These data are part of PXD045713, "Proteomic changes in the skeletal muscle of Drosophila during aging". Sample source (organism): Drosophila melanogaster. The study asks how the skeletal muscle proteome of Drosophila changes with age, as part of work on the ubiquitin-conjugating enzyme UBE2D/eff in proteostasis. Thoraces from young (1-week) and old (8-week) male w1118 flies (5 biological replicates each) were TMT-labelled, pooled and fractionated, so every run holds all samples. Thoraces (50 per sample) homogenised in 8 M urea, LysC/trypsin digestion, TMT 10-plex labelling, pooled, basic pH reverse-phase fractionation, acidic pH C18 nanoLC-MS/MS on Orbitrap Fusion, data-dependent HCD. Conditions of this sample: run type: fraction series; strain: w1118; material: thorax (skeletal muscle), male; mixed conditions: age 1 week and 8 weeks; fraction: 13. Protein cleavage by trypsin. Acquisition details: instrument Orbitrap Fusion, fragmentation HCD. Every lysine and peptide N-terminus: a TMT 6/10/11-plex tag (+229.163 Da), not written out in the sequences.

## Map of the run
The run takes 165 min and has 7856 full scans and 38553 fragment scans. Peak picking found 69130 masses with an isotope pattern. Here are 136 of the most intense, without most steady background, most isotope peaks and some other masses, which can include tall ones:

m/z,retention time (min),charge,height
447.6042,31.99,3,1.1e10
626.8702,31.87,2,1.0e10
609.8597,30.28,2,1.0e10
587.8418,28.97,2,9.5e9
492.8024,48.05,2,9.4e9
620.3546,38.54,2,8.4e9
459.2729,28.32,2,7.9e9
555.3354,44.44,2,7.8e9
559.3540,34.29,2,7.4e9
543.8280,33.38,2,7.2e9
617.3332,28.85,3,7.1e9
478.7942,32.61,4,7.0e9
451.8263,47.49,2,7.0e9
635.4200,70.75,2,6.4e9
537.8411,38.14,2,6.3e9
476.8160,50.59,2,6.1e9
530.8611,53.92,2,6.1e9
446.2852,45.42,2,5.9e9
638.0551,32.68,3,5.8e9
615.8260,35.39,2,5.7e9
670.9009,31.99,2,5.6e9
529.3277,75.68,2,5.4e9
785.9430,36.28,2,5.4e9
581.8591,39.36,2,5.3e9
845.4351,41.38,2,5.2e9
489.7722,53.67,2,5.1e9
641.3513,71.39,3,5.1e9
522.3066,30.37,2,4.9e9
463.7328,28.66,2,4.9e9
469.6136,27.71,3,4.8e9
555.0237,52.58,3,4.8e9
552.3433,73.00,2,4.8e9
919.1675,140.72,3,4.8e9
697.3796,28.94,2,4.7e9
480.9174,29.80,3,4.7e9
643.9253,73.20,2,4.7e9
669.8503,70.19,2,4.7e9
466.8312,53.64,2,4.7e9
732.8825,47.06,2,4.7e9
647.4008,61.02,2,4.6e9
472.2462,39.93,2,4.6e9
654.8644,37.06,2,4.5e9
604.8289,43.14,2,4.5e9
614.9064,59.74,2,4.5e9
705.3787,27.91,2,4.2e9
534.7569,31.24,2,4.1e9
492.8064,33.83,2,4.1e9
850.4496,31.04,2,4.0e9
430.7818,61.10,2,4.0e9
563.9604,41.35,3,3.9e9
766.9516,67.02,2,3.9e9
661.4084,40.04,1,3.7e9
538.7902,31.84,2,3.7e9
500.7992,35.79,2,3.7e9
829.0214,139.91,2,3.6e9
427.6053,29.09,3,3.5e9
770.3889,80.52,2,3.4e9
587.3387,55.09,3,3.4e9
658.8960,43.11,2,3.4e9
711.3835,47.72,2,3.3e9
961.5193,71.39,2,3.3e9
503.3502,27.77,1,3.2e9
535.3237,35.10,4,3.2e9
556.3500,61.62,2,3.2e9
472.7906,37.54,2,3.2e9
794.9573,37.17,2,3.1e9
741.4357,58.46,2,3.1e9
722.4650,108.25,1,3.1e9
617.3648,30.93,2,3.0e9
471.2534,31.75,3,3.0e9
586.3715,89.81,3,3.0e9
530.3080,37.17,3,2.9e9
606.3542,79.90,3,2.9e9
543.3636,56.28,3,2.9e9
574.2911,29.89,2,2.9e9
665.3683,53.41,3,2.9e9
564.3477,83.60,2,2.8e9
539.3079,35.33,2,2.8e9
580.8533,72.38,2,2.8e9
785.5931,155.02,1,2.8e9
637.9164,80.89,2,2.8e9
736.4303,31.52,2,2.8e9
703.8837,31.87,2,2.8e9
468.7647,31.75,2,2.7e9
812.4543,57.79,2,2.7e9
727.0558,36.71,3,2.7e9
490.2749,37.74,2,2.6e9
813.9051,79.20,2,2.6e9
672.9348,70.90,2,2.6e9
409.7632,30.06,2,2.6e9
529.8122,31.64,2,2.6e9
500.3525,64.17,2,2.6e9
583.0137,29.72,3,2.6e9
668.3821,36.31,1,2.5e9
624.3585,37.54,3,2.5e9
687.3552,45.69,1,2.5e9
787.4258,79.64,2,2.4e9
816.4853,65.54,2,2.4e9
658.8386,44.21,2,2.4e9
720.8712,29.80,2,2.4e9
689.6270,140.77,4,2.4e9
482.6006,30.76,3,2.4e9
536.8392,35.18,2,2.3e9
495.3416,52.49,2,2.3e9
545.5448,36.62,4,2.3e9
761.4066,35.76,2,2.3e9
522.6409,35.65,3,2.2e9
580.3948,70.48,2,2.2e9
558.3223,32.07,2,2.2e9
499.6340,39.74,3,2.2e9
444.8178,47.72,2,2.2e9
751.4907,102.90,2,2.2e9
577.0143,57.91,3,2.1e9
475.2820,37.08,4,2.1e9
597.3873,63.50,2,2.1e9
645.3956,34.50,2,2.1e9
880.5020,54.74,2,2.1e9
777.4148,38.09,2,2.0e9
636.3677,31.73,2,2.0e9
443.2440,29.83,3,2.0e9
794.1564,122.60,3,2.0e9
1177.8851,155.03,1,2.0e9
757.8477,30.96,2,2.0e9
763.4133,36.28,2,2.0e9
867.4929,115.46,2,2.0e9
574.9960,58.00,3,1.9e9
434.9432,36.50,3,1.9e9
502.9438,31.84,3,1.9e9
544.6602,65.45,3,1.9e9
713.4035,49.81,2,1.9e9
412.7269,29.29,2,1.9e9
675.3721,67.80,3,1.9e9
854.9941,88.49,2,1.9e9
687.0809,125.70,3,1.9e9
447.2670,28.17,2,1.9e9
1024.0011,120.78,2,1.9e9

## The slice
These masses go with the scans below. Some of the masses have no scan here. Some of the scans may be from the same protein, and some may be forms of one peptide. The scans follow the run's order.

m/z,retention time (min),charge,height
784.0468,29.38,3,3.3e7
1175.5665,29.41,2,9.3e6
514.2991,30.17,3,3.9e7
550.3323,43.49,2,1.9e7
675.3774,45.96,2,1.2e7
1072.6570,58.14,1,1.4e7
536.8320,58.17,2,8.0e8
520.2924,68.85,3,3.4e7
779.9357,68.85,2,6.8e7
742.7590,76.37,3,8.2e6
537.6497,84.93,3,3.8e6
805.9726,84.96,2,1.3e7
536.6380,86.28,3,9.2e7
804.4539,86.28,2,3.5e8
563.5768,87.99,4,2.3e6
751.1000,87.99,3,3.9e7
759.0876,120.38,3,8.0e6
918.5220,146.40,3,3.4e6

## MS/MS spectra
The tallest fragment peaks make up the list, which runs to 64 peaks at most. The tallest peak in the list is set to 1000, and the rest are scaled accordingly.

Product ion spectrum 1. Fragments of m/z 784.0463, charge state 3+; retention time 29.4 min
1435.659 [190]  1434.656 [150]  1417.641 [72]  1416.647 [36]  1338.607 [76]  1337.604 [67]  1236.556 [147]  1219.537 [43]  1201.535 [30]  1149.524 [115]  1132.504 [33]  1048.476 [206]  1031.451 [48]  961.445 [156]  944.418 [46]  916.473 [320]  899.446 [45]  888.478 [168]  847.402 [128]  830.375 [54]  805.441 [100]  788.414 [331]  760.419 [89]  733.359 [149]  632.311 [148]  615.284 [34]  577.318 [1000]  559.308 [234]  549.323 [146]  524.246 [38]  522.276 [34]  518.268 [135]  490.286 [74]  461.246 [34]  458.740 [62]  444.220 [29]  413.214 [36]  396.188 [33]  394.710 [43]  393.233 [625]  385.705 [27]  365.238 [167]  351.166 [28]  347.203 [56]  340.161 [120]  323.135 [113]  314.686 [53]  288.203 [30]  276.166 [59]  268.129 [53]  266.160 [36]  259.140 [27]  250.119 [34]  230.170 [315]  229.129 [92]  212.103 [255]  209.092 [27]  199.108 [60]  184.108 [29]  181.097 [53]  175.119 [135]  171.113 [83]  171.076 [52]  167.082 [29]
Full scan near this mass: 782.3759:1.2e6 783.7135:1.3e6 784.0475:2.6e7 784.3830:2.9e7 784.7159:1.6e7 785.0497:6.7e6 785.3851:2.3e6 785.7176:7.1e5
Identified fragments: internal-PT-CO = 171.113; y1+ = 175.119; internal-PT-H2O = 181.097; internal-PN-CO = 184.108; internal-PT = 199.108; internal-PN = 212.103; tag ion = 230.170; y2-NH3+ = 259.140; y2+ = 276.166; internal-PNQ = 340.161; y3+ = 347.203; a1+ = 365.238; b1+ = 393.233; internal-PSPN = 396.188; y4-NH3+ = 444.220; y4+ = 461.246; b2+ = 490.286; y5+ = 518.268; internal-PSPNQ = 524.246; a3+ = 549.323; b3-H2O+ = 559.308; b3+ = 577.318; y6-NH3+ = 615.284; y6+ = 632.311; y7+ = 733.359; a5+ = 760.419; b5+ = 788.414; y8-NH3+ = 830.375; y8+ = 847.402; a6+ = 888.478; b6-NH3+ = 899.446; b6+ = 916.473; y9-NH3+ = 944.418; y9+ = 961.445; y10-NH3+ = 1031.451; y10+ = 1048.476; y11-NH3+ = 1132.504; y11+ = 1149.524; y12-NH3+ = 1219.537; y12+ = 1236.556; y13+ = 1337.604; y13+ isotope = 1338.607; y14-H2O+ = 1416.647; y14-NH3+ = 1417.641; y14+ = 1434.656; y14+ isotope = 1435.659
Leading candidate: YPSPNQPTSTSNNTNGNATR (99%)

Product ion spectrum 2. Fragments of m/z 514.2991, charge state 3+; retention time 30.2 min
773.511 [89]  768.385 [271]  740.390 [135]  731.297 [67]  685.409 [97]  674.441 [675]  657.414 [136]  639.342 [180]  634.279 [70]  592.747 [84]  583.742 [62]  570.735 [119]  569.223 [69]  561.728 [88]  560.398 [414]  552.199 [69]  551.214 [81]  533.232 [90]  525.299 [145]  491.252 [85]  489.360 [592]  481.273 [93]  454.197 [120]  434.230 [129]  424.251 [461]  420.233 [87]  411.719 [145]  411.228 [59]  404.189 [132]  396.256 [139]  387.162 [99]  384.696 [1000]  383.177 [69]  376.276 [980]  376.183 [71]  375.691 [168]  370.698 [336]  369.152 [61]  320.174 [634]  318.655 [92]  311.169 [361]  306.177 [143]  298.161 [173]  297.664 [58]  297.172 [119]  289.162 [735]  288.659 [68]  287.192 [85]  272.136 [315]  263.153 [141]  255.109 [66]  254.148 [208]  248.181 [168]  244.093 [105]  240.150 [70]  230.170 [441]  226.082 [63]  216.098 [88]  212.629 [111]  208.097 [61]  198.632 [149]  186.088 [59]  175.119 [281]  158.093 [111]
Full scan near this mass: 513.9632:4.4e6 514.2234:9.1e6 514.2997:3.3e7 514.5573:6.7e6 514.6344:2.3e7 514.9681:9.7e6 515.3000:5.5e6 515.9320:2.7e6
Identified fragments: internal-NA-CO = 158.093; internal-NA = 186.088; b2++ = 212.629; internal-TN = 216.098; internal-NE-H2O = 226.082; tag ion = 230.170; internal-NE = 244.093; b3-H2O++ = 254.148; b3++ = 263.153; b1+ = 287.192; b4-H2O++ = 311.169; b4++ = 320.174; b5-H2O++ = 375.691; b5-NH3++ = 376.183; y1+ = 376.276; b5++ = 384.696; a2+ = 396.256; b2+ = 424.251; b6++ = 434.230; y2+ = 489.360; b7++ = 491.252; b3+ = 525.299; y3+ = 560.398; b4+ = 639.342; y4-NH3+ = 657.414; y4+ = 674.441; a5+ = 740.390; b5+ = 768.385; y5+ = 773.511
Leading candidate: GHTNEVNAIK (99%)

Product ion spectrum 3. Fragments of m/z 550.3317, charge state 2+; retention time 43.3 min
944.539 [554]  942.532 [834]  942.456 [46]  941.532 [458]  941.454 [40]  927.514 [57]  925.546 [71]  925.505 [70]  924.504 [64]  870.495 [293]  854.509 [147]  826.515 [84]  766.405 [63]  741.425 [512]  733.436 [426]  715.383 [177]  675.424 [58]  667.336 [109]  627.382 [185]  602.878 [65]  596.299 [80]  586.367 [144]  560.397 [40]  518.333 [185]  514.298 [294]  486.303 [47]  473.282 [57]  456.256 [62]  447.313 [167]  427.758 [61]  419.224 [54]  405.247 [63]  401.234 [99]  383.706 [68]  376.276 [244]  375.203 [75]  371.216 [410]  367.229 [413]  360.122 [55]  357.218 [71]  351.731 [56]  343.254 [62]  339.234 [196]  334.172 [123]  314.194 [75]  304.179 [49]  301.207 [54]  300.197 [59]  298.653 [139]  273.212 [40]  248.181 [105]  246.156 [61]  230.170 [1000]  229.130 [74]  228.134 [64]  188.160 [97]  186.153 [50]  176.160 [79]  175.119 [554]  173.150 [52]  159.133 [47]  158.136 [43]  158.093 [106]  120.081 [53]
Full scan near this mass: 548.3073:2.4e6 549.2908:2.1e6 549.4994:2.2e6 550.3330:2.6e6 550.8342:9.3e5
Identified fragments: Imm-F = 120.081; y1-NH3+ = 158.093; y1+ = 175.119; y2-NH3+ = 229.130; tag ion = 230.170; y2+ = 246.156; a1+ = 339.234; b1+ = 367.229; b4++ = 371.216; internal-FLN = 375.203; b5++ = 427.758; y4-NH3+ = 456.256; y4+ = 473.282; a2+ = 486.303; b2+ = 514.298; y5+ = 586.367; b3+ = 627.382; y6+ = 733.436; b4+ = 741.425; a5+ = 826.515; b5+ = 854.509; b6+ = 925.546
Leading candidate: HFLNLAR (99%)

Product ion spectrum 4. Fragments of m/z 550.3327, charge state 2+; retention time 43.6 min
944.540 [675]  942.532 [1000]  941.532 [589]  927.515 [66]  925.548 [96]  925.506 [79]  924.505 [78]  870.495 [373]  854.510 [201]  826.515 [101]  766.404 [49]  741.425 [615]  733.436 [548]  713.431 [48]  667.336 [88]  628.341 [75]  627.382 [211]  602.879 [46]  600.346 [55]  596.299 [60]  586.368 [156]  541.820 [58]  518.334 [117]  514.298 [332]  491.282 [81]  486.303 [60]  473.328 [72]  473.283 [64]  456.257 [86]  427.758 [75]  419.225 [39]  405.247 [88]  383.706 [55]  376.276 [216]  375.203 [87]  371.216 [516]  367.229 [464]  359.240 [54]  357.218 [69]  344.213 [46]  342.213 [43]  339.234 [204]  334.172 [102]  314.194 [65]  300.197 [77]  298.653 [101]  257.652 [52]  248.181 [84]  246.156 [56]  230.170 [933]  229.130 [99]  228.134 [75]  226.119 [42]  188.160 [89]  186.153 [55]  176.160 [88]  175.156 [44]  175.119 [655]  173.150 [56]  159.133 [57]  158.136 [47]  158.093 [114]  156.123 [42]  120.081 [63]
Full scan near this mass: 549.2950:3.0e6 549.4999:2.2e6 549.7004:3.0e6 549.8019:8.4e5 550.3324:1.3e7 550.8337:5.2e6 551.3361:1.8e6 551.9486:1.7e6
Same precursor as scan 3 and at about the same time. Recurring here: scan 3's b5+, b5++, b6+, y1+, y2+, y4+, y5+ and y6+.
Identified fragments: Imm-F = 120.081; y1-NH3+ = 158.093; y1+ = 175.119; internal-LN = 228.134; y2-NH3+ = 229.130; tag ion = 230.170; y2+ = 246.156; a1+ = 339.234; y3-NH3+ = 342.213; y3+ = 359.240; b1+ = 367.229; b4++ = 371.216; internal-FLN = 375.203; b5++ = 427.758; y4-NH3+ = 456.257; y4+ = 473.283; a2+ = 486.303; b2+ = 514.298; prec-NH3++ = 541.820; y5+ = 586.368; b3+ = 627.382; a4+ = 713.431; y6+ = 733.436; b4+ = 741.425; a5+ = 826.515; b5+ = 854.510; b6+ = 925.548
Leading candidate: HFLNLAR (99%)

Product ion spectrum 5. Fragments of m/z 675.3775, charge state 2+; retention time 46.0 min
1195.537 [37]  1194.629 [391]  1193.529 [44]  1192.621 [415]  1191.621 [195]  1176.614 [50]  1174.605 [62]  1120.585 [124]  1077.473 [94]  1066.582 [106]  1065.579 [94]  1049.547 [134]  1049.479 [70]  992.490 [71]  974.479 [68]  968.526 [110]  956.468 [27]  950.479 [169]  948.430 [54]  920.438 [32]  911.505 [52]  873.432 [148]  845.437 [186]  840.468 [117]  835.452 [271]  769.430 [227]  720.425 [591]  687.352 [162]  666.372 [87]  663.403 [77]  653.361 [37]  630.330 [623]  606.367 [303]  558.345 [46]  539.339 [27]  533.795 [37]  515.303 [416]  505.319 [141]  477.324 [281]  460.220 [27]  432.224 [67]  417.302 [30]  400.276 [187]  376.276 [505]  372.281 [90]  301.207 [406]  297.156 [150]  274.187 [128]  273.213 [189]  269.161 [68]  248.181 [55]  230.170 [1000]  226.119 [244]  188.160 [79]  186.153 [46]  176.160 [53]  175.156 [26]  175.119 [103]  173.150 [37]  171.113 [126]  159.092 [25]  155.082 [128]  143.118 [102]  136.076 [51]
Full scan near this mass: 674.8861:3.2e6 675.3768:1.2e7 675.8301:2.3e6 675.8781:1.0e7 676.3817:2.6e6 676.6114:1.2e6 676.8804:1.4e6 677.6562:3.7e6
Identified fragments: Imm-W = 159.092; tag ion = 230.170; a1+ = 273.213; b1+ = 301.207; a2+ = 372.281; y1+ = 376.276; b2+ = 400.276; y2+ = 477.324; b3+ = 515.303; b4+ = 630.330; y3+ = 663.403; prec-H2O++ = 666.372; b5+ = 687.352; y4+ = 720.425; y5+ = 835.452; a6+ = 845.437; b6+ = 873.432; y6+ = 950.479; b7-H2O+ = 956.468; b7+ = 974.479; y7+ = 1049.547
Leading candidate: AVDDGWTK (99%)

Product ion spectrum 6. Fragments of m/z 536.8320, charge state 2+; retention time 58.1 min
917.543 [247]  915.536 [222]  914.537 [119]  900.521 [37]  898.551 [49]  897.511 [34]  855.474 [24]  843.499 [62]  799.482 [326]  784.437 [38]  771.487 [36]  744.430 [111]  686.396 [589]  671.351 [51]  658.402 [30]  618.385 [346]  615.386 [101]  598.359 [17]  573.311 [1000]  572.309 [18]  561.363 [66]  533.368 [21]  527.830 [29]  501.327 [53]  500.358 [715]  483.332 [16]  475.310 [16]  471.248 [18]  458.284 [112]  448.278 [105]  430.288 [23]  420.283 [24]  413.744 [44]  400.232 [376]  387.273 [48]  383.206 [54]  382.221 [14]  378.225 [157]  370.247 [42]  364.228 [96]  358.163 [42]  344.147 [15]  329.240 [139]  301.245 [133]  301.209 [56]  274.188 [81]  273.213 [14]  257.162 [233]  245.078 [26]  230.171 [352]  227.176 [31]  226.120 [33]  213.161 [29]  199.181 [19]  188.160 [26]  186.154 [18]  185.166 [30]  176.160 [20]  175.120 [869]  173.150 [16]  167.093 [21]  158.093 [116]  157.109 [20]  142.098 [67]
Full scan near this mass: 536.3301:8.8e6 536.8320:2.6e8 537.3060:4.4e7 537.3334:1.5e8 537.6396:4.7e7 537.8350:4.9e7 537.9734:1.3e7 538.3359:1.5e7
Identified fragments: y1-H2O+ = 157.109; y1-NH3+ = 158.093; y1+ = 175.120; internal-IV-CO = 185.166; internal-II-CO = 199.181; internal-IV = 213.161; internal-II = 227.176; tag ion = 230.171; internal-ED = 245.078; y2-NH3+ = 257.162; y2+ = 274.188; a1+ = 301.245; b1+ = 329.240; internal-EDI = 358.163; y3-NH3+ = 370.247; y3+ = 387.273; a2+ = 430.288; b2+ = 458.284; internal-EDII = 471.248; y4-NH3+ = 483.332; y4+ = 500.358; prec-H2O++ = 527.830; b3+ = 573.311; y5-NH3+ = 598.359; y5+ = 615.386; a4+ = 658.402; b4+ = 686.396; y6+ = 744.430; a5+ = 771.487; b5+ = 799.482; b6+ = 898.551
Leading candidate: VEDIIVR (99%)

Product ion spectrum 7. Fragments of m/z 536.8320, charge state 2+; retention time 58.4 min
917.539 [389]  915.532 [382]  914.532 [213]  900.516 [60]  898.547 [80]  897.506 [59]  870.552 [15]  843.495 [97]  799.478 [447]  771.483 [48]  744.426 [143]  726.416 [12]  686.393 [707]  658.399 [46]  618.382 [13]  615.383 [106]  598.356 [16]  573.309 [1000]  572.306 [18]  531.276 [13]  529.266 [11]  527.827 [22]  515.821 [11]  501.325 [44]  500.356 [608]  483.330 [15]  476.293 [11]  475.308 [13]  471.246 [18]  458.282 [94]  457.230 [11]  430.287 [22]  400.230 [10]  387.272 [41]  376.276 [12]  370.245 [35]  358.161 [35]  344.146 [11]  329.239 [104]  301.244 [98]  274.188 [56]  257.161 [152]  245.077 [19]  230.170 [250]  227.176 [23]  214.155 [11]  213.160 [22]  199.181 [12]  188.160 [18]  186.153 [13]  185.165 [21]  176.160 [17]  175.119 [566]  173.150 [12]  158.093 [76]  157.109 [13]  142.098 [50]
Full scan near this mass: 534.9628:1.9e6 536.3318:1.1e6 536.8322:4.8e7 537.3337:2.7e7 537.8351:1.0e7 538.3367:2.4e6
Same precursor as scan 6 and at about the same time. The peaks in common include that scan's b5+, b6+, y1+, y2+, y3+, y4+, y5+ and y6+.
Identified fragments: y1-H2O+ = 157.109; y1-NH3+ = 158.093; y1+ = 175.119; internal-IV-CO = 185.165; internal-II-CO = 199.181; internal-IV = 213.160; internal-II = 227.176; tag ion = 230.170; internal-ED = 245.077; y2-NH3+ = 257.161; y2+ = 274.188; a1+ = 301.244; b1+ = 329.239; internal-EDI = 358.161; y3-NH3+ = 370.245; y3+ = 387.272; a2+ = 430.287; b2+ = 458.282; internal-EDII = 471.246; y4-NH3+ = 483.330; y4+ = 500.356; prec-H2O++ = 527.827; b3+ = 573.309; y5-NH3+ = 598.356; y5+ = 615.383; a4+ = 658.399; b4+ = 686.393; y6-H2O+ = 726.416; y6+ = 744.426; a5+ = 771.483; b5+ = 799.478; a6+ = 870.552; b6+ = 898.547
Leading candidate: VEDIIVR (99%)

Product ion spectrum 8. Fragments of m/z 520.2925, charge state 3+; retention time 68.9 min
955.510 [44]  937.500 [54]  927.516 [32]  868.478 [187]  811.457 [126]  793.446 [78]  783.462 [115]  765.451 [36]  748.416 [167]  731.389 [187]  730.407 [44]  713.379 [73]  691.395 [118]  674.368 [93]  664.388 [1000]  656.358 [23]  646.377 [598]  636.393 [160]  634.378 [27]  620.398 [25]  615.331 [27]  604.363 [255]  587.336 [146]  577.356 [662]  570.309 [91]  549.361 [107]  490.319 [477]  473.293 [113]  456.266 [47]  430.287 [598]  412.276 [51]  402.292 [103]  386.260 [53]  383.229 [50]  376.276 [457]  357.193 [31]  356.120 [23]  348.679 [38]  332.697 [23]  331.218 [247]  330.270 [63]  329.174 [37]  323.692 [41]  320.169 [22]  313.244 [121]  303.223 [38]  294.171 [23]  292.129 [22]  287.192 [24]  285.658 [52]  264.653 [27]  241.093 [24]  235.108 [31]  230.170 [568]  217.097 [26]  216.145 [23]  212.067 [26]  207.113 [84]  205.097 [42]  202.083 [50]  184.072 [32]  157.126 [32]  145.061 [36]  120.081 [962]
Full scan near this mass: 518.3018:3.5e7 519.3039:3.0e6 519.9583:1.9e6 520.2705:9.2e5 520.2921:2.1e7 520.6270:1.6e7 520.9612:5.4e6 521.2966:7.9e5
Identified fragments: Imm-F = 120.081; internal-GS = 145.061; internal-SN-H2O = 184.072; internal-SN = 202.083; internal-FG = 205.097; internal-FS-CO = 207.113; internal-FS-H2O = 217.097; tag ion = 230.170; internal-FS = 235.108; internal-SFG = 292.129; y3-NH3++ = 294.171; a1+ = 303.223; b1+ = 331.218; y1+ = 376.276; a2+ = 402.292; b2-H2O+ = 412.276; b2+ = 430.287; y2-NH3+ = 473.293; y2+ = 490.319; a3+ = 549.361; b3+ = 577.356; y3-NH3+ = 587.336; y3+ = 604.363; a4+ = 636.393; b4-H2O+ = 646.377; b4+ = 664.388; y4-NH3+ = 674.368; y4+ = 691.395; y5-H2O+ = 730.407; y5-NH3+ = 731.389; y5+ = 748.416; a5+ = 783.462; b5-H2O+ = 793.446; b5+ = 811.457; b6+ = 868.478; a7+ = 927.516; b7-H2O+ = 937.500; b7+ = 955.510
Leading candidate: TVFSFGSNNK (99%)

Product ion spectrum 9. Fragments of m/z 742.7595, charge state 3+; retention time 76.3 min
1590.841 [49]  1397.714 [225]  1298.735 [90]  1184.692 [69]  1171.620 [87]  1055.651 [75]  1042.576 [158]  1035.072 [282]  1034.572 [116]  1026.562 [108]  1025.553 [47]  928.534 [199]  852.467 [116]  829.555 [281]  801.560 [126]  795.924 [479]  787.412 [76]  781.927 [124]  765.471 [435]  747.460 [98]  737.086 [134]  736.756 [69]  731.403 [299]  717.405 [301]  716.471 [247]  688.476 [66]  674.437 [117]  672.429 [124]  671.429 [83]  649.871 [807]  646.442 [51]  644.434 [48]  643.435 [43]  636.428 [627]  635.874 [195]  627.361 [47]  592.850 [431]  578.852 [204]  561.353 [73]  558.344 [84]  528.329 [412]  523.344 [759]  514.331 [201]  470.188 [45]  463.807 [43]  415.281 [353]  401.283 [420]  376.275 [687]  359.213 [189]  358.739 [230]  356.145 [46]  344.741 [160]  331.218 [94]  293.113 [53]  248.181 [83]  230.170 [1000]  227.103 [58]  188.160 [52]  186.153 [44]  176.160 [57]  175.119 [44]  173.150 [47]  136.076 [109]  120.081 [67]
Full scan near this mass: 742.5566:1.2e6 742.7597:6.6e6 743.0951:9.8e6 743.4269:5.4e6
Identified fragments: Imm-F = 120.081; Imm-Y = 136.076; internal-PE = 227.103; tag ion = 230.170; internal-YE = 293.113; a1+ = 331.218; internal-PEE = 356.145; b2++ = 358.739; b1+ = 359.213; y1+ = 376.275; b3++ = 415.281; b4++ = 463.807; internal-PEEN = 470.188; y2+ = 523.344; b5++ = 528.329; b6++ = 592.850; y3+ = 636.428; b7++ = 649.871; a2+ = 688.476; b2+ = 716.471; b8++ = 731.403; prec-H2O+++ = 736.756; prec-NH3+++ = 737.086; y4-H2O+ = 747.460; y4+ = 765.471; b9-NH3++ = 787.412; b9++ = 795.924; a3+ = 801.560; b3+ = 829.555; b10++ = 852.467; y5+ = 928.534; y6-NH3+ = 1025.553; y6+ = 1042.576; b5+ = 1055.651; y7+ = 1171.620; b6+ = 1184.692; b7+ = 1298.735; y9+ = 1397.714; b9+ = 1590.841
Leading candidate: EKLPEENYELFK (99%)

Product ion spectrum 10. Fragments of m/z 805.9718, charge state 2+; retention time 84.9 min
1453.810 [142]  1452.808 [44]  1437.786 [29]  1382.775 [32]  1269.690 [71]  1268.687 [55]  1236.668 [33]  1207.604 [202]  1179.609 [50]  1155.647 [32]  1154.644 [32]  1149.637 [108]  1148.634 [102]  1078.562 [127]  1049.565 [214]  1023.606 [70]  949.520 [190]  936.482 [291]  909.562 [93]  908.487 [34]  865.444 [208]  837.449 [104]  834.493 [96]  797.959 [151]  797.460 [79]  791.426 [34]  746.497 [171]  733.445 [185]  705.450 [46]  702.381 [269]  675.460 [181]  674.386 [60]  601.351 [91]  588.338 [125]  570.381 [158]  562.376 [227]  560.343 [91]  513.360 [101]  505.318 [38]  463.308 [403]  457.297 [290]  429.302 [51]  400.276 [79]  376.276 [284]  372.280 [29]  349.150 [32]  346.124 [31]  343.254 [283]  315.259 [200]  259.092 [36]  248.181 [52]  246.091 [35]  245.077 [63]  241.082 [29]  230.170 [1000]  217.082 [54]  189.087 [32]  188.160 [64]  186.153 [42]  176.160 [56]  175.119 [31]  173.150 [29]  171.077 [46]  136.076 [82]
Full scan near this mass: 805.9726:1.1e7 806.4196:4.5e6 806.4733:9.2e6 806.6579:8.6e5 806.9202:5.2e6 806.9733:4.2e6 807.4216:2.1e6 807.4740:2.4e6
Identified fragments: Imm-Y = 136.076; tag ion = 230.170; internal-NM = 246.091; a1+ = 315.259; b1+ = 343.254; internal-NYA = 349.150; y1+ = 376.276; a2+ = 429.302; b2+ = 457.297; y2+ = 463.308; a3+ = 560.343; y3+ = 562.376; b3+ = 588.338; a4+ = 674.386; y4+ = 675.460; b4+ = 702.381; y5+ = 746.497; prec-NH3++ = 797.460; prec-NH3++ isotope = 797.959; a5+ = 837.449; b5+ = 865.444; a6+ = 908.487; y6+ = 909.562; b6+ = 936.482; y7+ = 1023.606; b7+ = 1049.565; b8+ = 1148.634; b8+ isotope = 1149.637; y8+ = 1154.644; y8+ isotope = 1155.647; y9+ = 1268.687; y9+ isotope = 1269.690
Leading candidate: LNMNYALVSK (99%)

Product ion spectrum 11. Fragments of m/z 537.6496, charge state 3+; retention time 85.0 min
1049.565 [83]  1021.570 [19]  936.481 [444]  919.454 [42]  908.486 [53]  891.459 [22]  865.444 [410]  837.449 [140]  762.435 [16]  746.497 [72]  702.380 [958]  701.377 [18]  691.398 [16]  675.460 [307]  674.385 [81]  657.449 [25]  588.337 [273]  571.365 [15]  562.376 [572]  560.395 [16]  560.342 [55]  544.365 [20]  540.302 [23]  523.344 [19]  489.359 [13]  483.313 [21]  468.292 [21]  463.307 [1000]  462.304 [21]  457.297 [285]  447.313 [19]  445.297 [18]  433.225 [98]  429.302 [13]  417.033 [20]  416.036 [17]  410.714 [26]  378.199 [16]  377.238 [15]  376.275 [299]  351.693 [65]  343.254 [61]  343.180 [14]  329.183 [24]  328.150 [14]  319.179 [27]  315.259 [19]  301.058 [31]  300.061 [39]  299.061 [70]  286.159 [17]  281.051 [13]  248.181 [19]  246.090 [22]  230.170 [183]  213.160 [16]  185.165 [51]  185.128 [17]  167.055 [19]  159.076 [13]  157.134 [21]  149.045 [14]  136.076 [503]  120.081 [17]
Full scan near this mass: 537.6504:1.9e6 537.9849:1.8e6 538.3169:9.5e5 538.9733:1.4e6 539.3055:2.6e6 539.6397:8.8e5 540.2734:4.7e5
The same neutral mass as scan 10, at another charge and at about the same time. The peaks in common include that scan's b5+, b6+, b7+, y1+, y2+, y3+, y4+ and y5+.
Identified fragments: Imm-Y = 136.076; internal-AL-CO = 157.134; internal-AL = 185.128; internal-LV-CO = 185.165; internal-LV = 213.160; tag ion = 230.170; internal-NM = 246.090; a1+ = 315.259; b1+ = 343.254; y1+ = 376.275; a2+ = 429.302; y2-H2O+ = 445.297; b2+ = 457.297; y2+ = 463.307; y3-H2O+ = 544.365; a3+ = 560.342; y3+ = 562.376; b3+ = 588.337; y4-H2O+ = 657.449; a4+ = 674.385; y4+ = 675.460; b4+ = 702.380; y5+ = 746.497; a5+ = 837.449; b5+ = 865.444; a6+ = 908.486; b6-NH3+ = 919.454; b6+ = 936.481; a7+ = 1021.570; b7+ = 1049.565
Leading candidate: LNMNYALVSK (99%)

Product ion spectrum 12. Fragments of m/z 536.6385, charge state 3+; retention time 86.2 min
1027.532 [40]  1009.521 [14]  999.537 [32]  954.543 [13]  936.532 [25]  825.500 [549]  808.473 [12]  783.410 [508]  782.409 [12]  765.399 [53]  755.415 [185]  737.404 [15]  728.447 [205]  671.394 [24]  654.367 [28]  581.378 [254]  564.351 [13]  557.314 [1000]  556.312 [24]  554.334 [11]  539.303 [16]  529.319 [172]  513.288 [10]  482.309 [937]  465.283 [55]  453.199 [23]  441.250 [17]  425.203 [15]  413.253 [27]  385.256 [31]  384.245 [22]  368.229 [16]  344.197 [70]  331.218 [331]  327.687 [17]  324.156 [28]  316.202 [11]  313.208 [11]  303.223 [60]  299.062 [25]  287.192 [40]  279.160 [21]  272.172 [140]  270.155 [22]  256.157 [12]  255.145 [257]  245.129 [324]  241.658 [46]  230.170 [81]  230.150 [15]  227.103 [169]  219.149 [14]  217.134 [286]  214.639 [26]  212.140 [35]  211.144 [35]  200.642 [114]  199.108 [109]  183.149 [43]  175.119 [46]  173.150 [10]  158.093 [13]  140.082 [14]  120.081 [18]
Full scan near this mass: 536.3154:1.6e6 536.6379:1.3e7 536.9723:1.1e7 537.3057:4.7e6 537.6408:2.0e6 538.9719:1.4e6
Identified fragments: Imm-F = 120.081; y1-NH3+ = 158.093; y1+ = 175.119; internal-PL-CO = 183.149; internal-PE-CO = 199.108; internal-PL = 211.144; internal-PF-CO = 217.134; internal-PE = 227.103; tag ion = 230.170; y4++ = 241.658; internal-PF = 245.129; y2-NH3+ = 255.145; y2+ = 272.172; a1+ = 303.223; internal-PEP = 324.156; b1+ = 331.218; internal-PFV = 344.197; y3-NH3+ = 368.229; y3+ = 385.256; y7++ = 413.253; internal-PFVP = 441.250; internal-PEPE = 453.199; y4-NH3+ = 465.283; y4+ = 482.309; a3+ = 529.319; b3-H2O+ = 539.303; internal-PFVPL = 554.334; b3+ = 557.314; y5-NH3+ = 564.351; y5+ = 581.378; b4+ = 654.367; y6+ = 728.447; a5+ = 755.415; b5-H2O+ = 765.399; b5+ = 783.410; y7-NH3+ = 808.473; y7+ = 825.500; y8-H2O+ = 936.532; y8+ = 954.543; a7+ = 999.537; b7-H2O+ = 1009.521; b7+ = 1027.532
Leading candidate: TPEPEPFVPLPR (99%)

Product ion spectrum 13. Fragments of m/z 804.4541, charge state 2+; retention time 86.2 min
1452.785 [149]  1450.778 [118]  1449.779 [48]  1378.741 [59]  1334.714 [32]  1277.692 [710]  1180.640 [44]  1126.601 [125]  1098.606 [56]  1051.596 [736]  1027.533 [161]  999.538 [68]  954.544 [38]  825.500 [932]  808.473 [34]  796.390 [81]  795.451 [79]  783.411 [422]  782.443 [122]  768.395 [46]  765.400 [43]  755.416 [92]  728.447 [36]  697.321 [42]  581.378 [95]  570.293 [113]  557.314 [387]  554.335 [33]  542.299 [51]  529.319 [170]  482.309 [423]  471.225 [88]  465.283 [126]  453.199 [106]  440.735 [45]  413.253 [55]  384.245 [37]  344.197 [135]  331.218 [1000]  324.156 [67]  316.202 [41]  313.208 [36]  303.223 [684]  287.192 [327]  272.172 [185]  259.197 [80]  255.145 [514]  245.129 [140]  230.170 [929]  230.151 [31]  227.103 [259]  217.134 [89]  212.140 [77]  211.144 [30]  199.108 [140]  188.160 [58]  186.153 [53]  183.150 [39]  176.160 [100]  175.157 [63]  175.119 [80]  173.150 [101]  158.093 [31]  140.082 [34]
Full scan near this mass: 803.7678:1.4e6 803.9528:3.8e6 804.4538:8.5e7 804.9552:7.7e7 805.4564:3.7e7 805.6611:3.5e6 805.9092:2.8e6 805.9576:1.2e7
The same neutral mass as scan 12, in a different charge state and at about the same time. The peaks in common include scan 12's y1+, y2+, y4+, y5+, y6+, y7+, y7++ and y8+.
Identified fragments: y1-NH3+ = 158.093; y1+ = 175.119; internal-PL-CO = 183.150; internal-PE-CO = 199.108; internal-PL = 211.144; internal-PF-CO = 217.134; internal-PE = 227.103; tag ion = 230.170; internal-PF = 245.129; y2-NH3+ = 255.145; y2+ = 272.172; a1+ = 303.223; internal-PEP = 324.156; b1+ = 331.218; internal-PFV = 344.197; y7++ = 413.253; internal-PEPE = 453.199; y4-NH3+ = 465.283; internal-PEPF = 471.225; y4+ = 482.309; a3+ = 529.319; internal-PFVPL = 554.335; b3+ = 557.314; internal-PEPFV = 570.293; y5+ = 581.378; internal-PEPEPF = 697.321; y6+ = 728.447; a5+ = 755.416; b5-H2O+ = 765.400; b5+ = 783.411; prec-H2O++ = 795.451; y7-NH3+ = 808.473; y7+ = 825.500; y8+ = 954.544; a7+ = 999.538; b7+ = 1027.533; y9+ = 1051.596; a8+ = 1098.606; b8+ = 1126.601; y10+ = 1180.640; y11+ = 1277.692
Leading candidate: TPEPEPFVPLPR (99%)

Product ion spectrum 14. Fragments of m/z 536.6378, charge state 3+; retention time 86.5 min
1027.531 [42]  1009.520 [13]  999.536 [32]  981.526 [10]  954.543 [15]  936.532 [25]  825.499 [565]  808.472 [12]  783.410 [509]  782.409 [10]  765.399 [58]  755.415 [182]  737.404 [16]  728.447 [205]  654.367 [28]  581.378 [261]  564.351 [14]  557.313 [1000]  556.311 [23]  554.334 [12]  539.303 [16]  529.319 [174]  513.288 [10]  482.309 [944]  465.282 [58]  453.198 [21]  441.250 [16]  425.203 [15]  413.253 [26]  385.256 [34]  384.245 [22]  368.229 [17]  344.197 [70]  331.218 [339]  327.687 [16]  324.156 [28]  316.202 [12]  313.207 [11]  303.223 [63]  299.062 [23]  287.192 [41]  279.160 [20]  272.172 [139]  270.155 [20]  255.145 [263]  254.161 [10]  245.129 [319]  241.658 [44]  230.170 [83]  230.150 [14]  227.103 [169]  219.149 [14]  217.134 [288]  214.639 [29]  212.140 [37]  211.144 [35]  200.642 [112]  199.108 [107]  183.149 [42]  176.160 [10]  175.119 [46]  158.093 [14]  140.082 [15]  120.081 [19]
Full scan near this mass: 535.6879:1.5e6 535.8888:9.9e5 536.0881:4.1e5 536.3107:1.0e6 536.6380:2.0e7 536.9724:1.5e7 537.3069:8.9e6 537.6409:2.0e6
The same neutral mass as scan 13, at another charge and at about the same time. The peaks in common include that scan's y1+, y2+, y4+, y5+, y6+, y7+, y7++ and y8+.
Identified fragments: Imm-F = 120.081; y1-NH3+ = 158.093; y1+ = 175.119; internal-PL-CO = 183.149; internal-PE-CO = 199.108; internal-PL = 211.144; internal-PF-CO = 217.134; internal-PE = 227.103; tag ion = 230.170; y4++ = 241.658; internal-PF = 245.129; y2-H2O+ = 254.161; y2-NH3+ = 255.145; y2+ = 272.172; a1+ = 303.223; internal-PEP = 324.156; b1+ = 331.218; internal-PFV = 344.197; y3-NH3+ = 368.229; y3+ = 385.256; y7++ = 413.253; internal-PFVP = 441.250; internal-PEPE = 453.198; y4-NH3+ = 465.282; y4+ = 482.309; a3+ = 529.319; b3-H2O+ = 539.303; internal-PFVPL = 554.334; b3+ = 557.313; y5-NH3+ = 564.351; y5+ = 581.378; b4+ = 654.367; y6+ = 728.447; a5+ = 755.415; b5-H2O+ = 765.399; b5+ = 783.410; y7-NH3+ = 808.472; y7+ = 825.499; y8-H2O+ = 936.532; y8+ = 954.543; a7+ = 999.536; b7-H2O+ = 1009.520; b7+ = 1027.531
Leading candidate: TPEPEPFVPLPR (99%)

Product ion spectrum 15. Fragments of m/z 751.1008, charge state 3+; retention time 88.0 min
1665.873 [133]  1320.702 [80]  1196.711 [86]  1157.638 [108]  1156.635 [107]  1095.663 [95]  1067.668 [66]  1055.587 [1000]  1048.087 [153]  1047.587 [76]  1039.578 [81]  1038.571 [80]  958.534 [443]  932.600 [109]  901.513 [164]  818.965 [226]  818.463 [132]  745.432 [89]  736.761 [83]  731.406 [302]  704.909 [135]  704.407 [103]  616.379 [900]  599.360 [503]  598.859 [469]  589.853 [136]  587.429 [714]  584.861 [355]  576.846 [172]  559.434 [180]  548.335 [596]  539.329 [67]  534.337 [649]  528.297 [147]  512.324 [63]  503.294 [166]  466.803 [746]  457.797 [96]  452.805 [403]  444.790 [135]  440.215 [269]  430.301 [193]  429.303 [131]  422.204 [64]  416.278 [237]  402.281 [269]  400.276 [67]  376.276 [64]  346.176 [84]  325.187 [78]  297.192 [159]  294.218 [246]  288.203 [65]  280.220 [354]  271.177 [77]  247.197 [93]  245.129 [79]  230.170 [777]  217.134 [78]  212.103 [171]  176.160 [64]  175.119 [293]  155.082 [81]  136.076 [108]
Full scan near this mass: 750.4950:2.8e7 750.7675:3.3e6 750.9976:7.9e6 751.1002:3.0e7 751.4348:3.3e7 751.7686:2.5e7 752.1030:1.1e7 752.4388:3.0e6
Identified fragments: Imm-Y = 136.076; internal-PG = 155.082; y1+ = 175.119; internal-PGG = 212.103; internal-PF-CO = 217.134; tag ion = 230.170; internal-PF = 245.129; y2-NH3+ = 271.177; y2+ = 288.203; b1++ = 294.218; internal-PGGI = 325.187; internal-PFT = 346.176; b3++ = 416.278; internal-PGGID = 440.215; b4-H2O++ = 457.797; b4++ = 466.803; y4+ = 503.294; y10++ = 528.297; b5-H2O++ = 539.329; b5++ = 548.335; a1+ = 559.434; b1+ = 587.429; b6-H2O++ = 589.853; b6++ = 598.859; b6++ isotope = 599.360; y5+ = 616.379; b9++ = 704.407; b9++ isotope = 704.909; y6+ = 731.406; prec-NH3+++ = 745.432; b11++ = 818.463; b11++ isotope = 818.965; y8+ = 901.513; b4+ = 932.600; y9+ = 958.534; y10+ = 1055.587; a5+ = 1067.668; b5+ = 1095.663; y11+ = 1156.635; y11+ isotope = 1157.638; b6+ = 1196.711
Leading candidate: KPFTYTPGGIDLSQIR (99%)

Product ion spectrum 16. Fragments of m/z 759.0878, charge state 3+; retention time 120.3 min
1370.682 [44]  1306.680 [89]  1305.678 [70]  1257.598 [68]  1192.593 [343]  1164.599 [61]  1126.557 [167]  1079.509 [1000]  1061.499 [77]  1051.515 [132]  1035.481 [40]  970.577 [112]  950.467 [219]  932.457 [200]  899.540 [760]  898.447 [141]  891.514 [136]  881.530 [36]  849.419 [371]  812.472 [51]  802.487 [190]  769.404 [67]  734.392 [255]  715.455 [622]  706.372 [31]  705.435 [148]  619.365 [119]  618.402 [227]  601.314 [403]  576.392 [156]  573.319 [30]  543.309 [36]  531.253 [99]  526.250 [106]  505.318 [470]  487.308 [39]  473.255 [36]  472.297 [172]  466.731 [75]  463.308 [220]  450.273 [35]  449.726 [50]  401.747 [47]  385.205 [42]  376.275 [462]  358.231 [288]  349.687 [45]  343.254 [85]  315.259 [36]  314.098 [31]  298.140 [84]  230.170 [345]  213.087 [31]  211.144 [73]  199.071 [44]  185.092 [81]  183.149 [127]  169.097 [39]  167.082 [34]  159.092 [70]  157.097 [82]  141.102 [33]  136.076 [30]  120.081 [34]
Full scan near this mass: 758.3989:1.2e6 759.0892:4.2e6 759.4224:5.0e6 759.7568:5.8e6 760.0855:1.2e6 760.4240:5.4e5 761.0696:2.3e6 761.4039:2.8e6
Identified fragments: Imm-F = 120.081; internal-AP-CO = 141.102; internal-PS-CO = 157.097; internal-PS-H2O = 167.082; internal-AP = 169.097; internal-PL-CO = 183.149; internal-PS = 185.092; internal-PL = 211.144; tag ion = 230.170; a1+ = 315.259; b1+ = 343.254; y4++ = 358.231; y1+ = 376.275; y5++ = 401.747; y6++ = 450.273; b2+ = 472.297; y2-H2O+ = 487.308; y2+ = 505.318; y3+ = 618.402; b3+ = 619.365; y4+ = 715.455; b4+ = 734.392; y5+ = 802.487; b5+ = 849.419; y6-H2O+ = 881.530; y6+ = 899.540; b6-H2O+ = 932.457; b6+ = 950.467; y7+ = 970.577; a7+ = 1051.515; b7-H2O+ = 1061.499; b7+ = 1079.509; a8+ = 1164.599; b8+ = 1192.593; b9+ = 1305.678; b9+ isotope = 1306.680
Leading candidate: LEFDDTELLAPSPLEK (99%)

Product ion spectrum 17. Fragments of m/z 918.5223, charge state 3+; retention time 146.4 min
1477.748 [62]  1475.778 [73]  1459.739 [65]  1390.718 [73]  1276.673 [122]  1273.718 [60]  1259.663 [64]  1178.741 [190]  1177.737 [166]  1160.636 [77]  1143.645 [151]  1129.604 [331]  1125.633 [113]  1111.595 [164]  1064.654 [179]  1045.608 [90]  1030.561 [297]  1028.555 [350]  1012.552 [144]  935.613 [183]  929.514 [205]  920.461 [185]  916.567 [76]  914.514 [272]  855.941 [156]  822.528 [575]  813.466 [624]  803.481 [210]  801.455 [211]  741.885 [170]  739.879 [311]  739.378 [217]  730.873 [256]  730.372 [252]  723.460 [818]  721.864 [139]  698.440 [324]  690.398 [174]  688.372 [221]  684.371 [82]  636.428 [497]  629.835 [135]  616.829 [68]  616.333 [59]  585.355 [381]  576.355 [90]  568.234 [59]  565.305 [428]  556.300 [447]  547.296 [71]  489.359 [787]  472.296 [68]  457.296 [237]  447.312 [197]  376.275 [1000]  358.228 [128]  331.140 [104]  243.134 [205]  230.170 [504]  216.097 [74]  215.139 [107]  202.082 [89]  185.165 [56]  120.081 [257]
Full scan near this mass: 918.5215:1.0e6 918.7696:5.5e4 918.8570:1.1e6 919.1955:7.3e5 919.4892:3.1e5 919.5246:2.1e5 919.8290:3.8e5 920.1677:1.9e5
Identified fragments: Imm-F = 120.081; internal-NS = 202.082; internal-IE-CO = 215.139; internal-TN = 216.097; tag ion = 230.170; internal-IE = 243.134; b1+ = 358.228; y1+ = 376.275; b2+ = 457.296; y2+ = 489.359; b3+ = 585.355; y3+ = 636.428; b4+ = 698.440; y4+ = 723.460; b5+ = 813.466; y5+ = 822.528; b6+ = 914.514; y6+ = 935.613; b7+ = 1028.555; y7+ = 1064.654; b8-H2O+ = 1111.595; b8+ = 1129.604; y8+ = 1177.737; y8+ isotope = 1178.741; b9+ = 1276.673; b10+ = 1390.718; b11-H2O+ = 1459.739; b11+ = 1477.748
Leading candidate: QVQLDTNTFNSVIEIVSFLK (99%)
Probable second peptide in the scan: LESELQTLHSDLDELLNEAK [z=3] - y2+ = 447.312; b2+ = 472.296; y3+ = 576.355; b4+ = 688.372; y4+ = 690.398; b5+ = 801.455; y5+ = 803.481; y6+ = 916.567; b6+ = 929.514; b7+ = 1030.561; y7+ = 1045.608; b8+ = 1143.645; y8+ = 1160.636; y9+ = 1273.718; y11+ = 1475.778

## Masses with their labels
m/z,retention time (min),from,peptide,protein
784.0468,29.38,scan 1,YPSPNQPTSTSNNTNGNATR,"Uncharacterized protein, isoform O (M9PDE7)"
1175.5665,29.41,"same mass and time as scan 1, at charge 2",YPSPNQPTSTSNNTNGNATR,"Uncharacterized protein, isoform O (M9PDE7)"
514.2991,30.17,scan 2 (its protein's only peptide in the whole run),GHTNEVNAIK,ebi (rests on one peptide)
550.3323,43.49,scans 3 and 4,HFLNLAR,Rpn1
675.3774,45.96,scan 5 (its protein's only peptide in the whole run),AVDDGWTK,Pgant9 (rests on one peptide)
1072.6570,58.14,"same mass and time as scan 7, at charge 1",VEDIIVR,Zasp67
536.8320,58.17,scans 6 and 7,VEDIIVR,Zasp67
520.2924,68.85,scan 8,TVFSFGSNNK,Rpn1
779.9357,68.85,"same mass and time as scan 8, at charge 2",TVFSFGSNNK,Rpn1
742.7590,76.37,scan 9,EKLPEENYELFK,RhoGAP68F
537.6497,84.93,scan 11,LNMNYALVSK,GlnRS
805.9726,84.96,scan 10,LNMNYALVSK,GlnRS
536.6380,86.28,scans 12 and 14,TPEPEPFVPLPR,Zasp67
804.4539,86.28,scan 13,TPEPEPFVPLPR,Zasp67
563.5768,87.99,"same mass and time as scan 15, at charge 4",KPFTYTPGGIDLSQIR,"Uncharacterized protein, isoform O (M9PDE7)"
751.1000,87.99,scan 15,KPFTYTPGGIDLSQIR,"Uncharacterized protein, isoform O (M9PDE7)"
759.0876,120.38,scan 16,LEFDDTELLAPSPLEK,RhoGAP68F
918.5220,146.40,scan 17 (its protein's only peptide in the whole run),QVQLDTNTFNSVIEIVSFLK,Ptcd3 (rests on one peptide)

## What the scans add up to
- Scans 1 and 15: 2 peptides of Uncharacterized protein, isoform O (CG6108, M9PDE7). These scans cover residues 111-126 and 663-682 of its 2381 residues.
- Scans 3, 4 and 8: 2 peptides of 26S proteasome non-ATPase regulatory subunit 2 (Rpn1, Q9VW54). These scans cover residues 325-331 and 499-508 of its 919 residues.
- Scans 6, 7, 12, 13 and 14: 2 peptides of Z band alternatively spliced PDZ-motif protein 67, isoform G (Zasp67, Q9VT49). These scans cover residues 47-53 and 131-142 of its 730 residues.
- Scans 9 and 16: 2 peptides of Rho GTPase-activating protein 68F (RhoGAP68F, Q9VTU3). These scans cover residues 40-55 and 391-402 of its 476 residues.